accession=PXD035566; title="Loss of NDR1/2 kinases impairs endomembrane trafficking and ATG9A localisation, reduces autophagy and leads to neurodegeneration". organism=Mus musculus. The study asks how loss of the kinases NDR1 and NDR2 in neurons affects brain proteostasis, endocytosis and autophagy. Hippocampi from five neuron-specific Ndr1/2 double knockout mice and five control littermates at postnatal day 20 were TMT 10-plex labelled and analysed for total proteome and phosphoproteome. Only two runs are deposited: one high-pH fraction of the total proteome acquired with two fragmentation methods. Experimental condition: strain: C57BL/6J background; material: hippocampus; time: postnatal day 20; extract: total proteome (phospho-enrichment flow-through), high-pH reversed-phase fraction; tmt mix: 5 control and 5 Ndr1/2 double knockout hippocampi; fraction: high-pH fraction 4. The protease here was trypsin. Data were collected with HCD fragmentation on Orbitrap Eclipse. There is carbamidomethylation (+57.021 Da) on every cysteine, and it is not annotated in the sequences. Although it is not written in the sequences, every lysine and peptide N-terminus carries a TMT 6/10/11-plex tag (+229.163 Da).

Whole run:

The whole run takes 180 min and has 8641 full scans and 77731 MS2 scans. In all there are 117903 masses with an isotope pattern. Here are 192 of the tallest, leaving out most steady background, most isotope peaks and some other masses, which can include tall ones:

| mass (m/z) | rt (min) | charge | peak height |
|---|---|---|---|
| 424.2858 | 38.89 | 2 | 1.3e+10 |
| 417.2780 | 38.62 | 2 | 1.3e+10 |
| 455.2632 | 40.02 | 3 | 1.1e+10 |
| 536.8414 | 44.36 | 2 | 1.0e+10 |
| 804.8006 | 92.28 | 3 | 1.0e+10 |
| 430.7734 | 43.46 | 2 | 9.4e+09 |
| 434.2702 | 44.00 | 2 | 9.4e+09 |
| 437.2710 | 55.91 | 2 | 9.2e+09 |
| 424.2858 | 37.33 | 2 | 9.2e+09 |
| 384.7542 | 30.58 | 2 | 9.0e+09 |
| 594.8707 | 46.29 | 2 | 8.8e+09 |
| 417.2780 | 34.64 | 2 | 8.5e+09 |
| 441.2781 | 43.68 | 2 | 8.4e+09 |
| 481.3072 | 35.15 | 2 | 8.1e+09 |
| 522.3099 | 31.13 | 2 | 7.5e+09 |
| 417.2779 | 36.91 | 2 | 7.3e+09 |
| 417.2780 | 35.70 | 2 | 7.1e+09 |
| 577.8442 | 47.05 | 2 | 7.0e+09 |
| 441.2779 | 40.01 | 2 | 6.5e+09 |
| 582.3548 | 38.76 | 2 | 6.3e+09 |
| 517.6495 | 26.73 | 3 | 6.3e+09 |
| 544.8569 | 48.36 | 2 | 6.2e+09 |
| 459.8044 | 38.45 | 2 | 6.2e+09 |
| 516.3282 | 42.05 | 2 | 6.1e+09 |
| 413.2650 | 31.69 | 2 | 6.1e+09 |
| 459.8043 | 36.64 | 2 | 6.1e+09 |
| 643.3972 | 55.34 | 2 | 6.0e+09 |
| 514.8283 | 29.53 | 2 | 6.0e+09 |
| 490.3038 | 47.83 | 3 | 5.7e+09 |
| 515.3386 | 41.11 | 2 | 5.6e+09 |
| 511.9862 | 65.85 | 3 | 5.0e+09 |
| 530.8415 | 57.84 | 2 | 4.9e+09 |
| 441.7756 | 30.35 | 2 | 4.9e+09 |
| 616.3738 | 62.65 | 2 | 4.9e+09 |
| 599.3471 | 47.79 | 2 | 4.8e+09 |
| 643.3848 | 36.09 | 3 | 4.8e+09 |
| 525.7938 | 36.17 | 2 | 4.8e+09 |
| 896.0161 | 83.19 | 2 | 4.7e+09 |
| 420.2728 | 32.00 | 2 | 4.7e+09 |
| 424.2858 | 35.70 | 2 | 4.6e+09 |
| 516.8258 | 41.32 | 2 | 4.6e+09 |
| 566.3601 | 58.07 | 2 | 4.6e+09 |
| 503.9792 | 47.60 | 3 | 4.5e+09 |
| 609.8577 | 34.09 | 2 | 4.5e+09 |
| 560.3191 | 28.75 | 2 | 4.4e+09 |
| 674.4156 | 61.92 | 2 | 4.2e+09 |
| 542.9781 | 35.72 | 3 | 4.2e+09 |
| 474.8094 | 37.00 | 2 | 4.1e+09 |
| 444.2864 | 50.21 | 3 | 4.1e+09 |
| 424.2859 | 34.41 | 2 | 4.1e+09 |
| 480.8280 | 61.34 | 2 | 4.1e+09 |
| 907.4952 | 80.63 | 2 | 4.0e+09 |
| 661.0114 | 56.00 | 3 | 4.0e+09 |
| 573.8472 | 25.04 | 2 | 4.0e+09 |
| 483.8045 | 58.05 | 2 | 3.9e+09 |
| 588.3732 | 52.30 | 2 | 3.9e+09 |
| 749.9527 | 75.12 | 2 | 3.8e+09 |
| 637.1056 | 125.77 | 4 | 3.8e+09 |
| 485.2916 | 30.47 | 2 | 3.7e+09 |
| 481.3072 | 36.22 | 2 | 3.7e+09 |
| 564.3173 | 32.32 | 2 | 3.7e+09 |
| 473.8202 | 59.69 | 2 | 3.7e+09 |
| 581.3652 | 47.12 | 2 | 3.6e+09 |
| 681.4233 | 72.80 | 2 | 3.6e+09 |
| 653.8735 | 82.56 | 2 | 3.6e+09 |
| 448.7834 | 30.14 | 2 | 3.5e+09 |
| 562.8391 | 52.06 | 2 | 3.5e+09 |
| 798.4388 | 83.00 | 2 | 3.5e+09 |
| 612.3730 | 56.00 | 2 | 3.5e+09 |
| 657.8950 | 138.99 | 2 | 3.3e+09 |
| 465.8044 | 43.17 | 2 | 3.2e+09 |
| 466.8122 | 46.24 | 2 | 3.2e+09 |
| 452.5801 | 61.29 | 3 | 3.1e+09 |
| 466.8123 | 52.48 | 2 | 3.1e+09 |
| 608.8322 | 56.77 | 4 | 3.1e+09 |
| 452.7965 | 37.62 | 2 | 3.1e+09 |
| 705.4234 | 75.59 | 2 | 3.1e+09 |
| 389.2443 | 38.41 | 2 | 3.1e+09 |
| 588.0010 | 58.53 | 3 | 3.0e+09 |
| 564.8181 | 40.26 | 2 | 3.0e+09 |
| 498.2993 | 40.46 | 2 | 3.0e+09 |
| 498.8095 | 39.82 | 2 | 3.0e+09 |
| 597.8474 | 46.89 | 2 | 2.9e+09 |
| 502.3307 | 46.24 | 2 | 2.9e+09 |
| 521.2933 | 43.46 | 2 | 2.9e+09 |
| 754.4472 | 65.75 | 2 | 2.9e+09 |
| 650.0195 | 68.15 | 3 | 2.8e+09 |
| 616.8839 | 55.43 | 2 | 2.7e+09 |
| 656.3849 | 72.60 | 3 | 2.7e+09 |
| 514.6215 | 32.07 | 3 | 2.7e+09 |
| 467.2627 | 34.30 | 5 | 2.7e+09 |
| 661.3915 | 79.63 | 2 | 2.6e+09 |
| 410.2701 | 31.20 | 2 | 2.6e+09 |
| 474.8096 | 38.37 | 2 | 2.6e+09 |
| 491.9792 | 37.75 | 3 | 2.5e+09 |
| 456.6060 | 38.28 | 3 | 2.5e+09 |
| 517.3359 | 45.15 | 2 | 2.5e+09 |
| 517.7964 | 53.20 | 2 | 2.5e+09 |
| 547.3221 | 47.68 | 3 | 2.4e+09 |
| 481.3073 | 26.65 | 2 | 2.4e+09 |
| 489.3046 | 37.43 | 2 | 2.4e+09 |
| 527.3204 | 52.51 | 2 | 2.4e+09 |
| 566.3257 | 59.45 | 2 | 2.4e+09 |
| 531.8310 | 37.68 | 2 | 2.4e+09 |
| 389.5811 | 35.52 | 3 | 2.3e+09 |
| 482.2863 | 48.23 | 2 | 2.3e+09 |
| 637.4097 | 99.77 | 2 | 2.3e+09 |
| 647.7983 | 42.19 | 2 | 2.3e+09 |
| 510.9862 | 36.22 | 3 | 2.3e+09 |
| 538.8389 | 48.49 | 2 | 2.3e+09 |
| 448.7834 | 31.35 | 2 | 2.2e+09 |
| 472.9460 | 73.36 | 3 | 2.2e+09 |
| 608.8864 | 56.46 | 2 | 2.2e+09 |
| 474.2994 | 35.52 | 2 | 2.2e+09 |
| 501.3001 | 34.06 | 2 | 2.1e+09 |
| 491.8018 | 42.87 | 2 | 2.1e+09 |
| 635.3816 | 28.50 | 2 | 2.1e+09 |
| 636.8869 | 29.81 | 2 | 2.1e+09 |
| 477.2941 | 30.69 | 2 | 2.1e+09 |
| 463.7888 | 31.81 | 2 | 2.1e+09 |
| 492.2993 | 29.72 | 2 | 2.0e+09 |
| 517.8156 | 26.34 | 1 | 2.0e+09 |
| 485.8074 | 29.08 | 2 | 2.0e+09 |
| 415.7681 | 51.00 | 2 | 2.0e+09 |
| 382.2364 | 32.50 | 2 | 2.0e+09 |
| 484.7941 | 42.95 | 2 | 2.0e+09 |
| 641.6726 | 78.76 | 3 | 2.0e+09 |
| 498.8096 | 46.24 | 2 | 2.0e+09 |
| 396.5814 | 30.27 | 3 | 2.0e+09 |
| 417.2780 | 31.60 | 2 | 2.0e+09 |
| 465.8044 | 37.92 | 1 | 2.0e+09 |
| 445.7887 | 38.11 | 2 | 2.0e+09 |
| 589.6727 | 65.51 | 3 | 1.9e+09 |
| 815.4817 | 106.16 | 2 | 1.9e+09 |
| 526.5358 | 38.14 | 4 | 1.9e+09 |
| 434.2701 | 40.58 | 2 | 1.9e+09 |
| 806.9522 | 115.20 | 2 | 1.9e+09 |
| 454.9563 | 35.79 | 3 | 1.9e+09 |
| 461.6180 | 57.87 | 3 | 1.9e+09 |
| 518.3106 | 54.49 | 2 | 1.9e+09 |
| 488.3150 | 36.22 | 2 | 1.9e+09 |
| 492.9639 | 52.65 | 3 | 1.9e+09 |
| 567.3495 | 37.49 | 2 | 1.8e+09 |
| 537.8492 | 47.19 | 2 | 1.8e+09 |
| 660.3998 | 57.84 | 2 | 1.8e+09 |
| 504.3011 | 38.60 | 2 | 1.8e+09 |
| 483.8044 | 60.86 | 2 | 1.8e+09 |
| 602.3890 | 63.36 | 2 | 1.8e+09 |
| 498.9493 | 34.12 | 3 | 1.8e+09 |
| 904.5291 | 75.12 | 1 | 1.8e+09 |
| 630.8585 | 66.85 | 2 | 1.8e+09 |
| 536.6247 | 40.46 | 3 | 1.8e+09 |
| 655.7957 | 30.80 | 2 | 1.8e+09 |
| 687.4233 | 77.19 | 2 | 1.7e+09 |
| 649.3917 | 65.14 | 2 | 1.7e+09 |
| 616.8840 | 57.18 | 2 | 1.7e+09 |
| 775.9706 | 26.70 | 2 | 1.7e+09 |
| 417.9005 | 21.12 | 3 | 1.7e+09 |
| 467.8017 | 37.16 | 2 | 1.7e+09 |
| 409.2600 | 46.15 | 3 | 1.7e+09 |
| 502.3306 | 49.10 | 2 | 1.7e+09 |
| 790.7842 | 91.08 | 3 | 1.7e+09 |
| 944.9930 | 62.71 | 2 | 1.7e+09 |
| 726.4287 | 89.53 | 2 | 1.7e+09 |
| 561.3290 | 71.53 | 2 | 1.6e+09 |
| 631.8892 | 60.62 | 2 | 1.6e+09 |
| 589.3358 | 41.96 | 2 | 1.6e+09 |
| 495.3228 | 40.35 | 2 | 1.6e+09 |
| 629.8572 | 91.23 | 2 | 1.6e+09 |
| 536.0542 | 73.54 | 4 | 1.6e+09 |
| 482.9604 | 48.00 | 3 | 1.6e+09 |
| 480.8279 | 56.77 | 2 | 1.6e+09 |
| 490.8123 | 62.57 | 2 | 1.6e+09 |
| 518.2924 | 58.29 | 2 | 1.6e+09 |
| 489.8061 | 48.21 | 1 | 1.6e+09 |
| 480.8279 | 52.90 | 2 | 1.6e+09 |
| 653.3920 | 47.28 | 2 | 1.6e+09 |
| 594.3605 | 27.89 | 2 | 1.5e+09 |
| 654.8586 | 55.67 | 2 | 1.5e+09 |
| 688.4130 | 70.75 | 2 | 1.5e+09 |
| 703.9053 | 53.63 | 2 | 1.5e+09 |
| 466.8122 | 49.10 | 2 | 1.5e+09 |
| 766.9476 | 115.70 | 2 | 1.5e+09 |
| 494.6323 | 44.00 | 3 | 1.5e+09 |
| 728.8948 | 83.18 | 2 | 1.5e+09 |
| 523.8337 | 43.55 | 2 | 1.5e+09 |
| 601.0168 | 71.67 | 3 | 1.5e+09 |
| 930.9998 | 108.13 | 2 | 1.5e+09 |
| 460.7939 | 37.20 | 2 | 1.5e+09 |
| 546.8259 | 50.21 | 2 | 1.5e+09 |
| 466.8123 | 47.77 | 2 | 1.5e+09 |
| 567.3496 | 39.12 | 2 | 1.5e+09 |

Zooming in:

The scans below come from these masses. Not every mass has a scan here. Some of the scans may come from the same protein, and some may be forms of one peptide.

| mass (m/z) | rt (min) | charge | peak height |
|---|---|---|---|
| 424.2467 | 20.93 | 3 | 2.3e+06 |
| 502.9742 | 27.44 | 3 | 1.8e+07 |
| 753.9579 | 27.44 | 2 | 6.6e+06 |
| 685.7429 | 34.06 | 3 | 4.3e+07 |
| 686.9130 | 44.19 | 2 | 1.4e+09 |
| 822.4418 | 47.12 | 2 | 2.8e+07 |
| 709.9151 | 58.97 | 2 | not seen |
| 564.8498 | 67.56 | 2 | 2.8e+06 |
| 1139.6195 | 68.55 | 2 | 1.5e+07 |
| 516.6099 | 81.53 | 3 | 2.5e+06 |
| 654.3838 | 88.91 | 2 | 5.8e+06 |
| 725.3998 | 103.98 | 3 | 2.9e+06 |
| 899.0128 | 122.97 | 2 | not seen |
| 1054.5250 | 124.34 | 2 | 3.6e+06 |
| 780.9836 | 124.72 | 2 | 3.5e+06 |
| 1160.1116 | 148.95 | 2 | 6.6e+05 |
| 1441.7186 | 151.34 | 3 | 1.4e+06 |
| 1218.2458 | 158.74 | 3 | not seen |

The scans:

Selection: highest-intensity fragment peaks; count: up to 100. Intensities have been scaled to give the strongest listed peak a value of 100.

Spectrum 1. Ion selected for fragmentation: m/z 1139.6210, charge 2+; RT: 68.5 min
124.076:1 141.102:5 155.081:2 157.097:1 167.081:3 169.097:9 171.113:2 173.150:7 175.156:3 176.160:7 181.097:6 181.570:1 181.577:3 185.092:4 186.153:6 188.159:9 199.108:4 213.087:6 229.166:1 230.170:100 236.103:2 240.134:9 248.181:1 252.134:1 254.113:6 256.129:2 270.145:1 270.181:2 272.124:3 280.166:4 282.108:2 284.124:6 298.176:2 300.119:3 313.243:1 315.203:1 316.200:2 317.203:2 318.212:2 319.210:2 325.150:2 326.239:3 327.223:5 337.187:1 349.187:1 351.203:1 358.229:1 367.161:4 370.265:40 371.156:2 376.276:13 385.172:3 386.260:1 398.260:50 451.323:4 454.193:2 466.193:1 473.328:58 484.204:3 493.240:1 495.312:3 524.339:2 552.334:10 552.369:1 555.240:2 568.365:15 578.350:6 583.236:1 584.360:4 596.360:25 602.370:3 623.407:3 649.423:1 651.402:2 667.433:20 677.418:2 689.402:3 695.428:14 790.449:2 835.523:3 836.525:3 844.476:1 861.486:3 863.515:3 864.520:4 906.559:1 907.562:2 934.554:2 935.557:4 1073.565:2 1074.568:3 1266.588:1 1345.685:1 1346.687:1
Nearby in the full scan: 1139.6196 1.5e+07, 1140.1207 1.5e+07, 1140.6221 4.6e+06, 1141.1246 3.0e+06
Annotated peaks: y1+ +K 376.276, y2+ +P 473.328, y3+ +E 602.370, y4+ +S 689.402, y5+ +T 790.449, y6+ +A 861.486, y8+ +PD 1073.565, b1+ +P 327.223, b2+ +A 398.260, b3+ +P 495.312, b4+ +T 596.360, b5+ +V 695.428, b7+ +PA 863.515, b8+ +A 934.554, y3-H2O+ 584.360, b4-H2O+ 578.350, b5-H2O+ 677.418, a2+ 370.265, a4+ 568.365, a5+ 667.433, a7+ 835.523, a8+ 906.559, int. AP-CO 141.102, int. PS-CO 157.097, int. PS-H2O 167.081, int. AP 169.097, int. PT-CO 171.113, int. PT-H2O 181.097, int. PS 185.092, int. PT 199.108, int. PD 213.087, int. PAA 240.134, int. APT-H2O 252.134, int. PSS-H2O 254.113, int. APS 256.129, int. APT 270.145, int. PSS 272.124, int. PTV-H2O 280.166, int. SPD-H2O 282.108, int. PDA 284.124, int. PTV 298.176, int. SPD 300.119, int. PAAP 337.187, int. SPDA 371.156, int. PDAT 385.172, int. PSSPD 484.204, int. PSSPDA 555.240, cleaved tag 230.170, a7+ iso1 836.525, b7+ iso1 864.520
Interpretation: PAPTVPAAPSSPDATSEPK (confidence 0.99)

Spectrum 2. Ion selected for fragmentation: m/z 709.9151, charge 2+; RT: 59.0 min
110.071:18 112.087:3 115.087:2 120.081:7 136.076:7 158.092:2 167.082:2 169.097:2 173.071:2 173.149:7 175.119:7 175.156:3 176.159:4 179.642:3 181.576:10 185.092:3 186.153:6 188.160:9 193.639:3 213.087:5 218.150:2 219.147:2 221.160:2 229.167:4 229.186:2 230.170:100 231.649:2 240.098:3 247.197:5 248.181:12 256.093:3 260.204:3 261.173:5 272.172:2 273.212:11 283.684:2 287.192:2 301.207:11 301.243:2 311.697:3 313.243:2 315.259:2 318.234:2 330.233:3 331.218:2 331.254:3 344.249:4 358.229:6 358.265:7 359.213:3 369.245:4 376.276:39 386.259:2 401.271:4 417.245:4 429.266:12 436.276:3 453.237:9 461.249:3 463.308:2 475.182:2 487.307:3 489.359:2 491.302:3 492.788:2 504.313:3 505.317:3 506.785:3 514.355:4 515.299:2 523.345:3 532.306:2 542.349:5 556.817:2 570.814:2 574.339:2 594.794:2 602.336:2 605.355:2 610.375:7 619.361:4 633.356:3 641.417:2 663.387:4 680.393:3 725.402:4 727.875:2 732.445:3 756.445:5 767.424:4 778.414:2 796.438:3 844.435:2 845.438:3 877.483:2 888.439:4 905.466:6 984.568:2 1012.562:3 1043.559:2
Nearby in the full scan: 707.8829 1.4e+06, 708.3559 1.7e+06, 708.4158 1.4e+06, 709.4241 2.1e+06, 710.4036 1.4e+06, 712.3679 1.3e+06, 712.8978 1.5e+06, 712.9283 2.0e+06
Annotated peaks: y1+ +K 376.276, y2+ +D 491.302, y4+ +TA 663.387, y5+ +D 778.414, y6+ +V 877.483, b1+ +A 301.207, b2+ +Q 429.266, b3+ +L 542.349, b4+ +V 641.417, b5+ +D 756.445, b8+ +TAD 1043.559, y1-H2O+ 358.265, a1+ 273.212, a2+ 401.271, a3+ 514.355, cleaved tag 230.170
Interpretation: AQLVDTADK (confidence 0.99)

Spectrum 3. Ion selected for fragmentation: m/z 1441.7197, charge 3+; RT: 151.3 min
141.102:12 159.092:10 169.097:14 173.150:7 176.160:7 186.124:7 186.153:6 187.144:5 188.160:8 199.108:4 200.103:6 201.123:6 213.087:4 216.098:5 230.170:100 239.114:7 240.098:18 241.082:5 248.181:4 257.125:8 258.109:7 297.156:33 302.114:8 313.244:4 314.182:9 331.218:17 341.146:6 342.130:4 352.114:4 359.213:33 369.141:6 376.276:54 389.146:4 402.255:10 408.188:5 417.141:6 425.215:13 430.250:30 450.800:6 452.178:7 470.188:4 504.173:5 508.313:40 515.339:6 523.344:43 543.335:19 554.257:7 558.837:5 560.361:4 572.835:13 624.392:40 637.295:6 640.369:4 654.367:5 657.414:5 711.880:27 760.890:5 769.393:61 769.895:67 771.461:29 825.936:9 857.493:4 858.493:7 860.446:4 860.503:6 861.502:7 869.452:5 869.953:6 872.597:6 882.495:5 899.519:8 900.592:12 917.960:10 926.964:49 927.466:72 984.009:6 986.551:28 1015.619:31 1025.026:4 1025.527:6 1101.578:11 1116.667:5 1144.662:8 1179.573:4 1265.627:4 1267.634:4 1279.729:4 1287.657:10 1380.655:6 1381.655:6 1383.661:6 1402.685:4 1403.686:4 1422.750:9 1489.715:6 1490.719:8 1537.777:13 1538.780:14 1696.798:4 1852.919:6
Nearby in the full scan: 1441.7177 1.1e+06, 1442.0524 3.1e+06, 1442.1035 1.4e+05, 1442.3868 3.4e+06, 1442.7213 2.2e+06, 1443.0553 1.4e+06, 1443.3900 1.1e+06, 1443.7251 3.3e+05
Annotated peaks: y1+ +K 376.276, y2+ +F 523.344, y3+ +T 624.392, y4+ +F 771.461, y5+ +Q 899.519, y6+ +S 986.551, y7+ +D 1101.578, y8+ +W 1287.657, y9+ +D 1402.685, y10+ +S 1489.715, y18++ 1179.573, b1+ +E 359.213, b2+ +A 430.250, b3+ +L 543.335, b4+ +K 900.592, b4++ 450.800, b5+ +D 1015.619, b5++ 508.313, b6+ +E 1144.662, b6++ 572.835, b7++ +Y 654.367, b8+ +D 1422.750, b8++ 711.880, b9+ +D 1537.777, b9++ 769.393, b10++ +L 825.936, b11++ +S 869.452, b12+ +D 1852.919, b12++ 926.964, y5-NH3+ 882.495, b11-H2O++ 860.446, b12-H2O++ 917.960, b14-H2O++ 1025.026, b14-NH3++ 1025.527, a1+ 331.218, a2+ 402.255, a3+ 515.339, a4+ 872.597, a6+ 1116.667, int. PA-CO 141.102, int. PA 169.097, int. TP 199.108, int. AQ 200.103, int. LS 201.123, int. SQ 216.098, int. QE-H2O 240.098, int. QQ 257.125, int. QE 258.109, int. PAQ 297.156, int. DW 302.114, int. SDW 389.146, int. DWD 417.141, int. PAQQ 425.215, int. SDWD 504.173, int. PAQQE 554.257, int. ALKD 657.414, Imm-W 159.092, cleaved tag 230.170, b9++ iso1 769.895, b11++ iso1 869.953, b12++ iso1 927.466, y9+ iso1 1403.686, y10+ iso1 1490.719, b9+ iso1 1538.780
Interpretation: EALKDEYDDLSDLTPAQQETLSDWDSQFTFK (confidence 0.99)

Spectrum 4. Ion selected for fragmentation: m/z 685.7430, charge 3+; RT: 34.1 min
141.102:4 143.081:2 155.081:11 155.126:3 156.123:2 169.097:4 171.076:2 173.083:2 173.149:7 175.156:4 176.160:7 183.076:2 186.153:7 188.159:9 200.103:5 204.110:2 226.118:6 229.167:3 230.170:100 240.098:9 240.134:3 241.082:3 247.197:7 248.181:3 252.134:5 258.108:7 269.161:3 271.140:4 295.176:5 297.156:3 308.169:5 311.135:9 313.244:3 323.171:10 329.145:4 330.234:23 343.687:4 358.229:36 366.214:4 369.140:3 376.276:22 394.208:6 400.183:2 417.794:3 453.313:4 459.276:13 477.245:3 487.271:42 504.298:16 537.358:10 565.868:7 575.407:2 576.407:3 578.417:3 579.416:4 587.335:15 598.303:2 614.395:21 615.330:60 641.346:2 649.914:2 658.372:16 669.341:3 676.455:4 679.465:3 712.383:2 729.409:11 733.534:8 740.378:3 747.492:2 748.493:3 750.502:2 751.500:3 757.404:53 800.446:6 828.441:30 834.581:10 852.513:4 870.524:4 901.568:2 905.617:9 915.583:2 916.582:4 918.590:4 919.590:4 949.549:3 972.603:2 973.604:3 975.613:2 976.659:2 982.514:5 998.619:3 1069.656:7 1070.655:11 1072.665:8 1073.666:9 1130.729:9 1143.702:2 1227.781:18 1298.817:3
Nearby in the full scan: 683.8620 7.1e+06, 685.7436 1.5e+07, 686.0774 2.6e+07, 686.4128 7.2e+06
Annotated peaks: y1+ +K 376.276, y2+ +K 733.534, y3+ +T 834.581, y3++ 417.794, y4+ +A 905.617, y4++ 453.313, y5+ +A 976.659, y6++ +P 537.358, y7+ +G 1130.729, y7++ 565.868, y8+ +P 1227.781, y8++ 614.395, y9+ +A 1298.817, y9++ 649.914, b1+ +Q 358.229, b2+ +E 487.271, b3+ +Q 615.330, b5+ +AA 757.404, b6+ +A 828.441, b8+ +PG 982.514, b3-NH3+ 598.303, b4-NH3+ 669.341, b5-NH3+ 740.378, a1+ 330.234, a2+ 459.276, a3+ 587.335, a5+ 729.409, a6+ 800.446, int. AP-CO 141.102, int. AA 143.081, int. PG 155.081, int. AP 169.097, int. QA 200.103, int. APG 226.118, int. EQ-H2O 240.098, int. AAP 240.134, int. PGP 252.134, int. EQ 258.108, int. QAA 271.140, int. AAPG 297.156, int. EQA-H2O 311.135, int. APGP 323.171, int. EQA 329.145, int. PGPAA 394.208, int. EQAA 400.183, cleaved tag 230.170
Interpretation: QEQAAAPGPAATKK (confidence 0.99)

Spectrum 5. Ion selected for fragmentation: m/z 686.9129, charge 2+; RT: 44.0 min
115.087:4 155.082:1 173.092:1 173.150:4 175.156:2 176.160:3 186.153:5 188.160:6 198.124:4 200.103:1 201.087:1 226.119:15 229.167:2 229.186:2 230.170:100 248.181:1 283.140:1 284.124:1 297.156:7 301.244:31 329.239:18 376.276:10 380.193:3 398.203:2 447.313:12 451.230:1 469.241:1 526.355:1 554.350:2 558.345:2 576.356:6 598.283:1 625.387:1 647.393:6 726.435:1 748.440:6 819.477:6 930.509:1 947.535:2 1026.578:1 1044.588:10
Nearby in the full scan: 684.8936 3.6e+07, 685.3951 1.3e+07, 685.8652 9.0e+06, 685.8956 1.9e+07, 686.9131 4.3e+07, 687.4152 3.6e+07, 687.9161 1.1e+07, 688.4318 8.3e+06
Annotated peaks: y1+ +K 376.276, y2+ +A 447.313, y3+ +E 576.356, y4+ +A 647.393, y5+ +T 748.440, y6+ +A 819.477, y7+ +Q 947.535, y8+ +P 1044.588, b1+ +V 329.239, b3+ +PQ 554.350, b4+ +A 625.387, b5+ +T 726.435, y3-H2O+ 558.345, y7-NH3+ 930.509, y8-H2O+ 1026.578, a1+ 301.244, a3+ 526.355, int. AT-H2O 155.082, int. AT 173.092, int. PQ-CO 198.124, int. QA 200.103, int. AE 201.087, int. PQ 226.119, int. PQA 297.156, int. PQAT 398.203, int. PQATA 469.241, int. PQATAE 598.283, cleaved tag 230.170
Interpretation: VPQATAEAK (confidence 0.99)

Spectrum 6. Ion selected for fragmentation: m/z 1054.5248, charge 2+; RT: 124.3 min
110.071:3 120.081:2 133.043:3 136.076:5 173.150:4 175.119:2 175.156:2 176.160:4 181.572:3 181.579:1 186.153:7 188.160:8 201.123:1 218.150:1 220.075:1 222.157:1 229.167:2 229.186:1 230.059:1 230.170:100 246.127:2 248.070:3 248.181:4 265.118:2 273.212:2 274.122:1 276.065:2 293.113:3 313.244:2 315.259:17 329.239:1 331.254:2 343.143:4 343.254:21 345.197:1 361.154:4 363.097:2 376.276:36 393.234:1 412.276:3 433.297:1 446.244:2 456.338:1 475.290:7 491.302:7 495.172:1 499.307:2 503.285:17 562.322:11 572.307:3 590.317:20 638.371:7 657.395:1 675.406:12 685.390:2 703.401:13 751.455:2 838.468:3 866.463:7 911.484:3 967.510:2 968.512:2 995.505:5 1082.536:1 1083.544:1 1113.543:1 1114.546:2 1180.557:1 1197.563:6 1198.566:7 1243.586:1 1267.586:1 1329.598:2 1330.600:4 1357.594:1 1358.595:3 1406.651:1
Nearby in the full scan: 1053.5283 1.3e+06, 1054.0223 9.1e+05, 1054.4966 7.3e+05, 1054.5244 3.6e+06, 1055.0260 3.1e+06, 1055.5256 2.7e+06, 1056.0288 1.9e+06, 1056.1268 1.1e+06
Annotated peaks: y1+ +K 376.276, y2+ +D 491.302, y3+ +F 638.371, y4+ +I 751.455, y5+ +C 911.484, y7+ +SD 1113.543, b1+ +L 343.254, b2+ +C 503.285, b3+ +S 590.317, b4+ +L 703.401, b5+ +Y 866.463, b6+ +E 995.505, b7+ +S 1082.536, b8+ +D 1197.563, b9+ +C 1357.594, b3-H2O+ 572.307, b4-H2O+ 685.390, a1+ 315.259, a2+ 475.290, a3+ 562.322, a4+ 675.406, a5+ 838.468, a6+ 967.510, a9+ 1329.598, int. SL 201.123, int. CS-CO 220.075, int. CS-H2O 230.059, int. CI-CO 246.127, int. CS 248.070, int. YE-CO 265.118, int. CI 274.122, int. DC 276.065, int. YE 293.113, int. CSL-H2O 343.143, int. CSL 361.154, int. SDC 363.097, int. YESD 495.172, Imm-F 120.081, Imm-C(cam) 133.043, Imm-Y 136.076, cleaved tag 230.170, a6+ iso1 968.512, b7+ iso1 1083.544, y7+ iso1 1114.546, b8+ iso1 1198.566
Interpretation: LCSLYESDCIFDK (confidence 0.99)

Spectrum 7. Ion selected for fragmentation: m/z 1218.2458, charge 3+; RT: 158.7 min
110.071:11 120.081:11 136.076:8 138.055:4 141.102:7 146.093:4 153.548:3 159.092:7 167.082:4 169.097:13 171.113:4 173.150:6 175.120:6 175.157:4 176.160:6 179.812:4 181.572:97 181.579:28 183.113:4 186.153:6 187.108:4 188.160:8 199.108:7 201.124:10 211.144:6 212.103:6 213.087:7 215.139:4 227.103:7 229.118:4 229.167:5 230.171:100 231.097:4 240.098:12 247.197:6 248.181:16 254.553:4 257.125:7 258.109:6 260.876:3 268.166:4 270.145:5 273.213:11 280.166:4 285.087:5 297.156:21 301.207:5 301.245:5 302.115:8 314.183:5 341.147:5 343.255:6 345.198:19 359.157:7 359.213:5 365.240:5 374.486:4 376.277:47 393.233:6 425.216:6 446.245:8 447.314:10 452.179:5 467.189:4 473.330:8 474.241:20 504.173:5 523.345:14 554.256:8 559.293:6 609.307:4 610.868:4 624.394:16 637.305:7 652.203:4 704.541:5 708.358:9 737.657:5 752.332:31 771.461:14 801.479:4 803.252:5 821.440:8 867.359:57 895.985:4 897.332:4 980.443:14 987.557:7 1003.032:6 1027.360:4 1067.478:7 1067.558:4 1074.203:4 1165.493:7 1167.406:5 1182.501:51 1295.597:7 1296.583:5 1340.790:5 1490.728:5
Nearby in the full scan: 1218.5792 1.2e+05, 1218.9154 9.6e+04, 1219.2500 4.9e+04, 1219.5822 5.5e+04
Against scan 3, the neutral mass is about 670.42 Da lighter. The peaks in common include that scan's y1+, y2+, y3+ and y4+. Shifted by that mass: scan 3's b5+ to 345.198 (b1+ here), b6+ to 474.241 (b2+ here), b8+ to 752.332 (b4+ here), b9+ to 867.359 (b5+ here), b12+ to 1182.501 (b8+ here).
Annotated peaks: y1+ +K 376.277, y2+ +F 523.345, y3+ +T 624.394, y4+ +F 771.461, b1+ +D 345.198, b2+ +E 474.241, b3+ +Y 637.305, b4+ +D 752.332, b5+ +D 867.359, b6+ +L 980.443, b7+ +S 1067.478, b8+ +D 1182.501, b9+ +L 1295.597, a2+ 446.245, a3+ 609.307, int. TPA 270.145, int. PAQ 297.156, int. QET-H2O 341.147, int. QET 359.157, int. PAQQ 425.216, int. SDWD 504.173, int. PAQQE 554.256, Imm-F 120.081, Imm-Y 136.076, Imm-W 159.092, cleaved tag 230.171
Interpretation: DEYDDLSDLTPAQQETLSDWDSQFTFK (confidence 0.99)

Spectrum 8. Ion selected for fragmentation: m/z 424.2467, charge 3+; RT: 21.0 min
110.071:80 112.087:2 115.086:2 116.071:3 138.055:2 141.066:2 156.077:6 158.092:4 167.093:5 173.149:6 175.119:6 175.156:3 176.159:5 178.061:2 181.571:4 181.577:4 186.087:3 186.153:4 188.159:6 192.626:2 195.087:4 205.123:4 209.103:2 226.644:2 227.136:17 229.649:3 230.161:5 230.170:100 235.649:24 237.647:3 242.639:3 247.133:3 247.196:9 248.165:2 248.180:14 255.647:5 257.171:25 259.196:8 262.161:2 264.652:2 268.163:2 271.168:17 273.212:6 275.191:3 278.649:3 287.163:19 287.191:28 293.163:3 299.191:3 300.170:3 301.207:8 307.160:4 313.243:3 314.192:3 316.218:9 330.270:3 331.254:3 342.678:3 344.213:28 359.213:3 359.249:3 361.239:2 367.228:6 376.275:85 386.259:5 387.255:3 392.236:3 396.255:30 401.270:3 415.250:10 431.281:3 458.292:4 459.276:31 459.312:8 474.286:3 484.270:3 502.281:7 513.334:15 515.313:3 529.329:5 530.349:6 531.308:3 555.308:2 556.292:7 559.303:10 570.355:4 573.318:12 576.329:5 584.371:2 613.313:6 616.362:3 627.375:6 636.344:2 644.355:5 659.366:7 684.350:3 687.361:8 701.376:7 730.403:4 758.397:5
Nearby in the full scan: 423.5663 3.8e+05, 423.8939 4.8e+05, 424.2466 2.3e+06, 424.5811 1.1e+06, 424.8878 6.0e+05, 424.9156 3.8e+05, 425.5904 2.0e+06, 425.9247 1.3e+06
Annotated peaks: y1+ +K 376.275, y2+ +H 513.334, y2++ 257.171, y3+ +A 584.371, b1+ +A 301.207, b2+ +N 415.250, b3+ +S 502.281, b4+ +G 559.303, b5+ +Q 687.361, b6+ +A 758.397, y1-NH3+ 359.249, b3-H2O+ 484.270, a1+ 273.212, a2+ 387.255, a3+ 474.286, a4+ 531.308, a5+ 659.366, a6+ 730.403, Imm-H 110.071, cleaved tag 230.170
Interpretation: ANSGQAHK (confidence 0.99)

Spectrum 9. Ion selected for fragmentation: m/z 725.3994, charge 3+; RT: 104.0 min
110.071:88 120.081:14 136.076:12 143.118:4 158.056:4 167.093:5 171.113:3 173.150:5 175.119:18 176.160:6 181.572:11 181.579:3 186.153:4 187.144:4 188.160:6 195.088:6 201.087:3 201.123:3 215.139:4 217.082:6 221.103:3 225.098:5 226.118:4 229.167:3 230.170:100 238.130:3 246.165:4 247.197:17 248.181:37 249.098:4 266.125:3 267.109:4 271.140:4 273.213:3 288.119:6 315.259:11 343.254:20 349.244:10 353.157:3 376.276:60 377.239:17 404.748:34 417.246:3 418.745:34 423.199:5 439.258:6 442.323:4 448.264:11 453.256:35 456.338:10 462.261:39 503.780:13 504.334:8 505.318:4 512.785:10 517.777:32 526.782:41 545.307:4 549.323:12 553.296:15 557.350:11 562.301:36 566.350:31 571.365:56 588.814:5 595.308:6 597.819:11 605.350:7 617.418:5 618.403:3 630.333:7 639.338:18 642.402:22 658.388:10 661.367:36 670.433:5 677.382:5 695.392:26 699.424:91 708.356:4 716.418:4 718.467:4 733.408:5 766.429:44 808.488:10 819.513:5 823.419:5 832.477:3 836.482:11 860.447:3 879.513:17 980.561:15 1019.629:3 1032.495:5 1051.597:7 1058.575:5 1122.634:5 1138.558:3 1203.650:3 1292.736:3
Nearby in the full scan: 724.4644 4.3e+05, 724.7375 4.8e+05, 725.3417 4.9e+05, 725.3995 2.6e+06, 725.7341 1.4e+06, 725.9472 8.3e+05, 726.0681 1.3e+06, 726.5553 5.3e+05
Annotated peaks: y1+ +K 376.276, y2+ +W[Trp->Kynurenin] 566.350, y3+ +E 695.392, y4+ +A 766.429, y5+ +I 879.513, y6+ +T 980.561, y7+ +A 1051.597, y8+ +A 1122.634, b1+ +L 343.254, b2+ +I 456.338, b3+ +D 571.365, b4+ +A 642.402, b5+ +G 699.424, b6+ +H 836.482, b6++ 418.745, b7++ +S 462.261, b8++ +E 526.782, b9++ +A 562.301, b10++ +A 597.819, y2-NH3+ 549.323, y3-H2O+ 677.382, b7-H2O++ 453.256, b8-H2O++ 517.777, b9-H2O++ 553.296, b10-H2O++ 588.814, b11-H2O++ 639.338, a1+ 315.259, a6+ 808.488, int. GH-CO 167.093, int. TI-CO 187.144, int. GH 195.088, int. EA 201.087, int. TI 215.139, int. SE 217.082, int. HS 225.098, int. AGH 266.125, int. SEA 288.119, int. AGHS 353.157, Imm-H 110.071, cleaved tag 230.170
Interpretation: LIDAGHSEAATIAEW[Trp->Kynurenin]K (confidence 0.90)

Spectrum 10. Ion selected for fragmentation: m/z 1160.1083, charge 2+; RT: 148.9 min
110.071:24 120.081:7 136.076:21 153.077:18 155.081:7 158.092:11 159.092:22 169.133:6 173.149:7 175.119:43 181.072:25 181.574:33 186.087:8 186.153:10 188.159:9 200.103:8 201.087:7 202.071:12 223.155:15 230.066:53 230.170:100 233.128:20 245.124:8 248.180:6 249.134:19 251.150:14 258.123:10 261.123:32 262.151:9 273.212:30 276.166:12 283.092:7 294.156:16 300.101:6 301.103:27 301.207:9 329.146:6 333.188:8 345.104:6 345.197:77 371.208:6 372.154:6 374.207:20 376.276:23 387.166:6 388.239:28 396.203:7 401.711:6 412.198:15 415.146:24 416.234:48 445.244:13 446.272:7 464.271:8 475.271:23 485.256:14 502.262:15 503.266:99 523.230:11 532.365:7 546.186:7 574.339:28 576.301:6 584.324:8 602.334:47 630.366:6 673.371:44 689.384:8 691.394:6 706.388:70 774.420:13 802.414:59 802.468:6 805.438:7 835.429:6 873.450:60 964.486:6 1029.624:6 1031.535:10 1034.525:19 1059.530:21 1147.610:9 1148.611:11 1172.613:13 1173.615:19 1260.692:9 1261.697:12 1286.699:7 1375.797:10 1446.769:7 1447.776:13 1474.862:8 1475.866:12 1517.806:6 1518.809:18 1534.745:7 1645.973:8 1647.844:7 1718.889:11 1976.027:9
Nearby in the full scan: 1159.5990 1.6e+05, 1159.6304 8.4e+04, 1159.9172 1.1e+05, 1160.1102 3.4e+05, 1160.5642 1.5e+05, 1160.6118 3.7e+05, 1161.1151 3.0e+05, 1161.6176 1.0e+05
Annotated peaks: y1+ +R 175.119, y2+ +S 262.151, y3+ +A 333.188, y4+ +L 446.272, y6+ +PY 706.388, y7+ +E 835.429, y9+ +AQ 1034.525, y10+ +I 1147.610, y11+ +L 1260.692, y12+ +W 1446.769, y13+ +A 1517.806, b1+ +D 345.197, b2+ +A 416.234, b3+ +S 503.266, b4+ +V 602.334, b5+ +A 673.371, b6+ +E 802.414, b7+ +A 873.450, b8+ +W 1059.530, b9+ +L 1172.613, y1-NH3+ 158.092, y2-NH3+ 245.124, b3-H2O+ 485.256, b4-H2O+ 584.324, a2+ 388.239, a3+ 475.271, a4+ 574.339, a6+ 774.420, a8+ 1031.535, int. AQ 200.103, int. AE 201.087, int. PY-CO 233.128, int. AW 258.123, int. PY 261.123, int. AQE 329.146, int. AWL 371.208, int. PYL 374.207, int. EAW 387.166, int. PYLA 445.244, Imm-Y 136.076, Imm-W 159.092, cleaved tag 230.170, y10+ iso1 1148.611, y11+ iso1 1261.697
Interpretation: DASVAEAWLIAQEPYLASR (confidence 0.99)

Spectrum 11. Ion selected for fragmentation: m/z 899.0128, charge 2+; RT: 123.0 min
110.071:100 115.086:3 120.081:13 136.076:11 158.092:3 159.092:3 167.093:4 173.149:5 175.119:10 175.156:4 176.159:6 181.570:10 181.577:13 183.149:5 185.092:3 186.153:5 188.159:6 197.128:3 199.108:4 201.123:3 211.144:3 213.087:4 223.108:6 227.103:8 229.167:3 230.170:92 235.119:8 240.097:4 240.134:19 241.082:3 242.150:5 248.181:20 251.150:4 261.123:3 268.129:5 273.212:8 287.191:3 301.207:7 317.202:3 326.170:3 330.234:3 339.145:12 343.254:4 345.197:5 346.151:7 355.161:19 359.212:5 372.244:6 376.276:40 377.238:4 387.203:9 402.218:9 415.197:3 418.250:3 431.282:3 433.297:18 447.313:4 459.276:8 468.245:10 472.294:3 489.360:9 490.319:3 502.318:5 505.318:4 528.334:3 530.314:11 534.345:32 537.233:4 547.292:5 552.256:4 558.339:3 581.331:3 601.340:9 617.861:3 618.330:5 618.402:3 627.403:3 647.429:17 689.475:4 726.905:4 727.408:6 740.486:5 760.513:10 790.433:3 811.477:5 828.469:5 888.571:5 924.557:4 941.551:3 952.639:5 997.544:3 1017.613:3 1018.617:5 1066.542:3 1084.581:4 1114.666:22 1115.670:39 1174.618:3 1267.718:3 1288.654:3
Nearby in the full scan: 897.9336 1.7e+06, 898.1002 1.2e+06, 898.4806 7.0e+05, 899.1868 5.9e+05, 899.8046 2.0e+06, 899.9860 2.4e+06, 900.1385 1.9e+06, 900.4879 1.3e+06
Annotated peaks: y1+ +K 376.276, y2+ +E 505.318, y3+ +L 618.402, y8+ 1267.718, b1+ +A 301.207, b2+ +A 372.244, b3+ +S 459.276, b4+ +A 530.314, b6+ +PY 790.433, b8+ +FE 1066.542, a1+ 273.212, a3+ 431.282, a4+ 502.318, Imm-F 120.081, Imm-Y 136.076, cleaved tag 230.170
Interpretation: AASAPYFEILEK (confidence 0.90)

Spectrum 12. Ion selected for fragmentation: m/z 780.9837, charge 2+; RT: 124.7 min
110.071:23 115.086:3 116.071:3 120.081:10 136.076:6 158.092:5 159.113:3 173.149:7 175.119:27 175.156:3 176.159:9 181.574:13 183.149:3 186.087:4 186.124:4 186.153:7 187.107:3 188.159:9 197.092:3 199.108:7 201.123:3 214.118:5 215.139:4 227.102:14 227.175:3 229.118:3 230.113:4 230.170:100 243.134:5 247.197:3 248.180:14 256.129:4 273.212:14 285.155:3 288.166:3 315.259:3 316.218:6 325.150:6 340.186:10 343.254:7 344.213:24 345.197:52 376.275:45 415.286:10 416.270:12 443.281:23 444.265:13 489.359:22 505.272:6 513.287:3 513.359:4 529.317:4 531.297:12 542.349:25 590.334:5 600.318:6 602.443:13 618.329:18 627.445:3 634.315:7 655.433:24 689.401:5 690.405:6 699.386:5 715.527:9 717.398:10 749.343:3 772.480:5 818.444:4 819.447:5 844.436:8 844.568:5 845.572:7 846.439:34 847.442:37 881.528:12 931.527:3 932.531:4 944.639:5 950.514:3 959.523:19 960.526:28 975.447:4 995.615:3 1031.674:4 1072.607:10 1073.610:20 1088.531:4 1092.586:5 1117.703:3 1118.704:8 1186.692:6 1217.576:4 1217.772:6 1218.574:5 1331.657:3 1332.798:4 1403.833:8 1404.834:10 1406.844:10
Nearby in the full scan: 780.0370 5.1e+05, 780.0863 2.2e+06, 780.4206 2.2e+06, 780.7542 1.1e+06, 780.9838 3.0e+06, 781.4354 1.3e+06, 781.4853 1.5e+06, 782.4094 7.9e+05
Annotated peaks: y1+ +K 376.275, y2+ +L 489.359, y3+ +L 602.443, y4+ +L 715.527, y5+ +E 844.568, y8+ +SSV 1117.703, b1+ +D 345.197, b2+ +V 444.265, b3+ +S 531.297, b4+ +S 618.329, b5+ +V 717.398, b6+ +E 846.439, b7+ +L 959.523, b8+ +L 1072.607, b3-H2O+ 513.287, b4-H2O+ 600.318, b5-H2O+ 699.386, a2+ 416.270, a4+ 590.334, a5+ 689.401, a6+ 818.444, a7+ 931.527, cleaved tag 230.170, a6+ iso1 819.447, b6+ iso1 847.442
Interpretation: DVSSVELLLK (confidence 0.99)
Likely co-fragmented peptide: NVVLPELIELSRDESGSVR, 3+, precursor 781.10. Ions: y1+ 175.119, b2+ 443.281, y5+ 505.272, b3+ 542.349, y6+ 634.315, b4+ 655.433, y7+ 749.343, b6+ 881.528

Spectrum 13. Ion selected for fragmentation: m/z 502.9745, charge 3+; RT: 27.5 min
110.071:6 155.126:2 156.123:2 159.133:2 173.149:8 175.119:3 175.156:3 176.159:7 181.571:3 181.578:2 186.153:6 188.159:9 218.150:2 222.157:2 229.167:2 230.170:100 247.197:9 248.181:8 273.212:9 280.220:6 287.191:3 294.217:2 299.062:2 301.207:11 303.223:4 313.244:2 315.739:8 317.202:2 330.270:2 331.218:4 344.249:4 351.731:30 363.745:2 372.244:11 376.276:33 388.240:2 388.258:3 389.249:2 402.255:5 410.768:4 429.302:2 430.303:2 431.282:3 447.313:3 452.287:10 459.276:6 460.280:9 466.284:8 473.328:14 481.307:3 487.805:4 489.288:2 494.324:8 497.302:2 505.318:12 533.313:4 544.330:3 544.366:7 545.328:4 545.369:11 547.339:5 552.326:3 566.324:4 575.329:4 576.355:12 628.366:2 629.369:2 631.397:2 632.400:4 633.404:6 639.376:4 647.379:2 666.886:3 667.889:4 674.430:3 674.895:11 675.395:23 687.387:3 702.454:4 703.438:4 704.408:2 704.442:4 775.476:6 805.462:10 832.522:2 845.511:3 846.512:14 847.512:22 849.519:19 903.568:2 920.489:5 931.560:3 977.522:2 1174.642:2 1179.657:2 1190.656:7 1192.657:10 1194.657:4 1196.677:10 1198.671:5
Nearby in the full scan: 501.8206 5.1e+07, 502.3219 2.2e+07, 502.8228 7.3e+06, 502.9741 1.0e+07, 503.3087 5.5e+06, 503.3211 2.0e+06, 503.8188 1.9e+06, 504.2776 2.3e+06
Annotated peaks: y1+ +K 376.276, y2+ +E 505.318, y3+ +A 576.355, y4+ +Q 704.408, y5+ +T 805.462, y6+ +D 920.489, b1++ +K 294.217, b2+ +D 702.454, b2++ 351.731, b3++ +T 402.255, b4+ +Q 931.560, b4++ 466.284, b6++ +AE 566.324, y4-NH3+ 687.387, a4+ 903.568, prec-NH3+++ 497.302, cleaved tag 230.170
Interpretation: KDTQAEK (confidence 0.99)

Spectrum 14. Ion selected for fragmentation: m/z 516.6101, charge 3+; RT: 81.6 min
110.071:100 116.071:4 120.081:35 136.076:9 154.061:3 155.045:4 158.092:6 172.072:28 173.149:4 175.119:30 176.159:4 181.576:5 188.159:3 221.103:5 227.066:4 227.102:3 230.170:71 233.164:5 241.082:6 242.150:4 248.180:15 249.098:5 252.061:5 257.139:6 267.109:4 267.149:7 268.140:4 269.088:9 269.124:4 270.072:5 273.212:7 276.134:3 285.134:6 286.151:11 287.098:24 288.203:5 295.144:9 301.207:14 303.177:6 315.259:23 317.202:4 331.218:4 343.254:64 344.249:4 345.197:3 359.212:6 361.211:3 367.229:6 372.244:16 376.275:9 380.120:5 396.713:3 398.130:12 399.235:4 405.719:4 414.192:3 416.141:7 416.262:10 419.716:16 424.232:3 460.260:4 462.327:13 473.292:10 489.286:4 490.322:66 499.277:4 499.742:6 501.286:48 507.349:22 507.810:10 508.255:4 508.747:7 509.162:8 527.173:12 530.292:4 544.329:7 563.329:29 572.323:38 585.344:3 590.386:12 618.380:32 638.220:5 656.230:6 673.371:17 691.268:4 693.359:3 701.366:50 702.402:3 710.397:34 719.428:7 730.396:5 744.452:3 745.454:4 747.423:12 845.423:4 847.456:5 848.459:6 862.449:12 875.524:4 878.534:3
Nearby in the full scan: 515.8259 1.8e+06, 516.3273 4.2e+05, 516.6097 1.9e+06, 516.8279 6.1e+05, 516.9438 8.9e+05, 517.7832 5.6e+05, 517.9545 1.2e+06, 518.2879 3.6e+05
Annotated peaks: y1+ +R 175.119, y2+ +Q 303.177, y3+ +L 416.262, y4+ +F 563.329, y5+ +F 710.397, y6+ +H 847.456, y6++ 424.232, b1+ +A 301.207, b2+ +A 372.244, b3+ +E 501.286, b4+ +A 572.323, b5+ +E 701.366, b6++ +H 419.716, y1-NH3+ 158.092, y2-NH3+ 286.151, y3-NH3+ 399.235, a1+ 273.212, a2+ 344.249, a3+ 473.292, a4+ 544.329, a5+ 673.371, Imm-H 110.071, Imm-F 120.081, cleaved tag 230.170
Interpretation: AAEAEHFFLQR (confidence 0.99)

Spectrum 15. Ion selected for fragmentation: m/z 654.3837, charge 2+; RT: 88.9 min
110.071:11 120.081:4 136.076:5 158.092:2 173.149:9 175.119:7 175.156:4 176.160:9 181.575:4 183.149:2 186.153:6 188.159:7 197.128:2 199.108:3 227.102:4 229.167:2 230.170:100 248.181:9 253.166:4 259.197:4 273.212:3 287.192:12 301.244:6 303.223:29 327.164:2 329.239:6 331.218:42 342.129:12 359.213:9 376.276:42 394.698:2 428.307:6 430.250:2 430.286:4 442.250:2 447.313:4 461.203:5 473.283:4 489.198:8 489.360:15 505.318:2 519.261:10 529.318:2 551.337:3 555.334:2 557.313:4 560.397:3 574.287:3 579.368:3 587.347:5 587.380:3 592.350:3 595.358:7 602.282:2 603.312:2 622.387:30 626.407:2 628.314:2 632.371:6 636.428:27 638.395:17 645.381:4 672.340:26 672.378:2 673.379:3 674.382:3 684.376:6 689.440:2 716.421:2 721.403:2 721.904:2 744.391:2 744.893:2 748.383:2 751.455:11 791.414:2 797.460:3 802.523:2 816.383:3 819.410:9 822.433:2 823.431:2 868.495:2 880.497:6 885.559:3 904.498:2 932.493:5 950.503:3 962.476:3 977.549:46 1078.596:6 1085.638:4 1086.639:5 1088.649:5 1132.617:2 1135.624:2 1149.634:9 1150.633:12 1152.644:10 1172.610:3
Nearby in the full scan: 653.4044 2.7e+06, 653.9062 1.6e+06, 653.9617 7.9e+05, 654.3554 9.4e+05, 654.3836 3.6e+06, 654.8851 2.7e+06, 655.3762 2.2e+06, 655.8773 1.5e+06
Annotated peaks: y1+ +K 376.276, y2+ +L 489.360, y3+ +F 636.428, y4+ +D 751.455, y5+ +E 880.497, y6+ +P 977.549, b1+ +T 331.218, b3+ +PE 557.313, b4+ +D 672.340, b5+ +F 819.410, b6+ +L 932.493, a1+ 303.223, a3+ 529.318, a5+ 791.414, a6+ 904.498, prec-H2O++ 645.381, int. PED 342.129, int. PEDF 489.198, int. PEDFL 602.282, Imm-F 120.081, cleaved tag 230.170
Interpretation: TPEDFLK (confidence 0.99)

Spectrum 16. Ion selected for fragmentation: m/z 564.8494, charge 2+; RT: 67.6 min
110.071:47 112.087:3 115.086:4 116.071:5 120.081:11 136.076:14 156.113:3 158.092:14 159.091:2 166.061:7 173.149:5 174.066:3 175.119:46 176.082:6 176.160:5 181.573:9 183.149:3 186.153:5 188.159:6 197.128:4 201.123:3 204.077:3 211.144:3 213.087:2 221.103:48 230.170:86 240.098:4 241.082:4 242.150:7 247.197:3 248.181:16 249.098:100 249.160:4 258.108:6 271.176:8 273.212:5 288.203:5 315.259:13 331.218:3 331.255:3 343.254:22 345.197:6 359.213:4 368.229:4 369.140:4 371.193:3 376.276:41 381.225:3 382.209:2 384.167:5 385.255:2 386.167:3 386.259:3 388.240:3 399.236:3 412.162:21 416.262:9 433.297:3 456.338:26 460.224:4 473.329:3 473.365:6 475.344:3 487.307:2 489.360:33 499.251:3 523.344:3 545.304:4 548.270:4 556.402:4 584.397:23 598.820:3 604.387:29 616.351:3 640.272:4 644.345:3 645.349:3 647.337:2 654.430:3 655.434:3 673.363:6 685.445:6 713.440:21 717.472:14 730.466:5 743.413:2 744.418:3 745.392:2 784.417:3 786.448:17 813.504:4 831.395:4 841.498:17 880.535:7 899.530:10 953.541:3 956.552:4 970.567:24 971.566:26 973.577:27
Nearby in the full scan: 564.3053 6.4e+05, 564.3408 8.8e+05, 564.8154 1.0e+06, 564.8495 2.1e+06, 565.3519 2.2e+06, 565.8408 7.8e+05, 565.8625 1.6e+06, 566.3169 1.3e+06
Annotated peaks: y1+ +R 175.119, y2+ +L 288.203, y3+ +Q 416.262, y4+ +E 545.304, y5+ +Q 673.363, y6+ +I 786.448, b1+ +L 343.254, b2+ +I 456.338, b3+ +Q 584.397, b4+ +E 713.440, b5+ +Q 841.498, y1-NH3+ 158.092, y2-NH3+ 271.176, y3-NH3+ 399.236, a1+ 315.259, a3+ 556.402, a4+ 685.445, a5+ 813.504, int. IQE 371.193, int. QEQ 386.167, int. IQEQ 499.251, Imm-R-NH3 112.087, cleaved tag 230.170
Interpretation: LIQEQLR (confidence 0.75) / LLQEQLR (confidence 0.10) / LIQEQIR (confidence 0.10)
Mass alone cannot separate the I and L versions.

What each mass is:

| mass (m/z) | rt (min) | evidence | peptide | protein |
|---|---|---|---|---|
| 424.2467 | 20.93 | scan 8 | ANSGQAHK | Amotl1 |
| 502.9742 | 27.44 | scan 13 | KDTQAEK | Cend1 |
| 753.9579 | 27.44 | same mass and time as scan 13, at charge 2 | KDTQAEK | Cend1 |
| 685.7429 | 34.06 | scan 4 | QEQAAAPGPAATKK | Cend1 |
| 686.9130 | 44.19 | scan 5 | VPQATAEAK | Cend1 |
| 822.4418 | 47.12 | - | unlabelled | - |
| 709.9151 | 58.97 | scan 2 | AQLVDTADK | Sptb |
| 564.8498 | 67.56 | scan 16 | LIQEQLR (I or L uncertain) | Amotl1 (or a close relative) |
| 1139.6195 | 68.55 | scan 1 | PAPTVPAAPSSPDATSEPK | Cend1 |
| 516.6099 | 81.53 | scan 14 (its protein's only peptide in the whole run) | AAEAEHFFLQR | Ptpru (rests on one peptide) |
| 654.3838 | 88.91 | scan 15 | TPEDFLK | Tubgcp2 |
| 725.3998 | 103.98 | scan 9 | LIDAGHSEAATIAEW[Trp->Kynurenin]K | Sptb |
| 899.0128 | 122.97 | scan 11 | AASAPYFEILEK | Tubgcp2 |
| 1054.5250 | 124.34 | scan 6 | LCSLYESDCIFDK | Ppp2r2c |
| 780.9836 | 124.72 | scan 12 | DVSSVELLLK | Sptb |
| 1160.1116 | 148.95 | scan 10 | DASVAEAWLIAQEPYLASR | Sptb |
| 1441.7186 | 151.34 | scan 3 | EALKDEYDDLSDLTPAQQETLSDWDSQFTFK | Pgrmc1 |
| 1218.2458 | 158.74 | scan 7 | DEYDDLSDLTPAQQETLSDWDSQFTFK | Pgrmc1 |

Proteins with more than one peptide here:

- Scans 1, 4, 5 and 13: 4 peptides of Cell cycle exit and neuronal differentiation protein 1 (Cend1, Q9JKC6). These scans cover residues 17-25, 42-62 and 80-98 of its 149 residues.
- Scans 2, 9, 10 and 12: 4 peptides of Spectrin beta chain, erythrocytic (Sptb, P15508). These scans cover residues 1748-1763, 1888-1896, 1925-1934 and 2008-2026 of its 2128 residues.
- Scans 3 and 7: 2 peptides of Membrane-associated progesterone receptor component 1 (Pgrmc1, O55022). These scans cover residues 133-163 of its 195 residues.
- Scans 8 and 16: 2 peptides of Angiomotin-like protein 1 (Amotl1, Q9D4H4). These scans cover residues 102-108 and 251-258 of its 968 residues. 1 of the peptides could also come from a close relative.
- Scans 11 and 15: 2 peptides of Gamma-tubulin complex component 2 (Tubgcp2, Q921G8). These scans cover residues 59-65 and 382-393 of its 905 residues.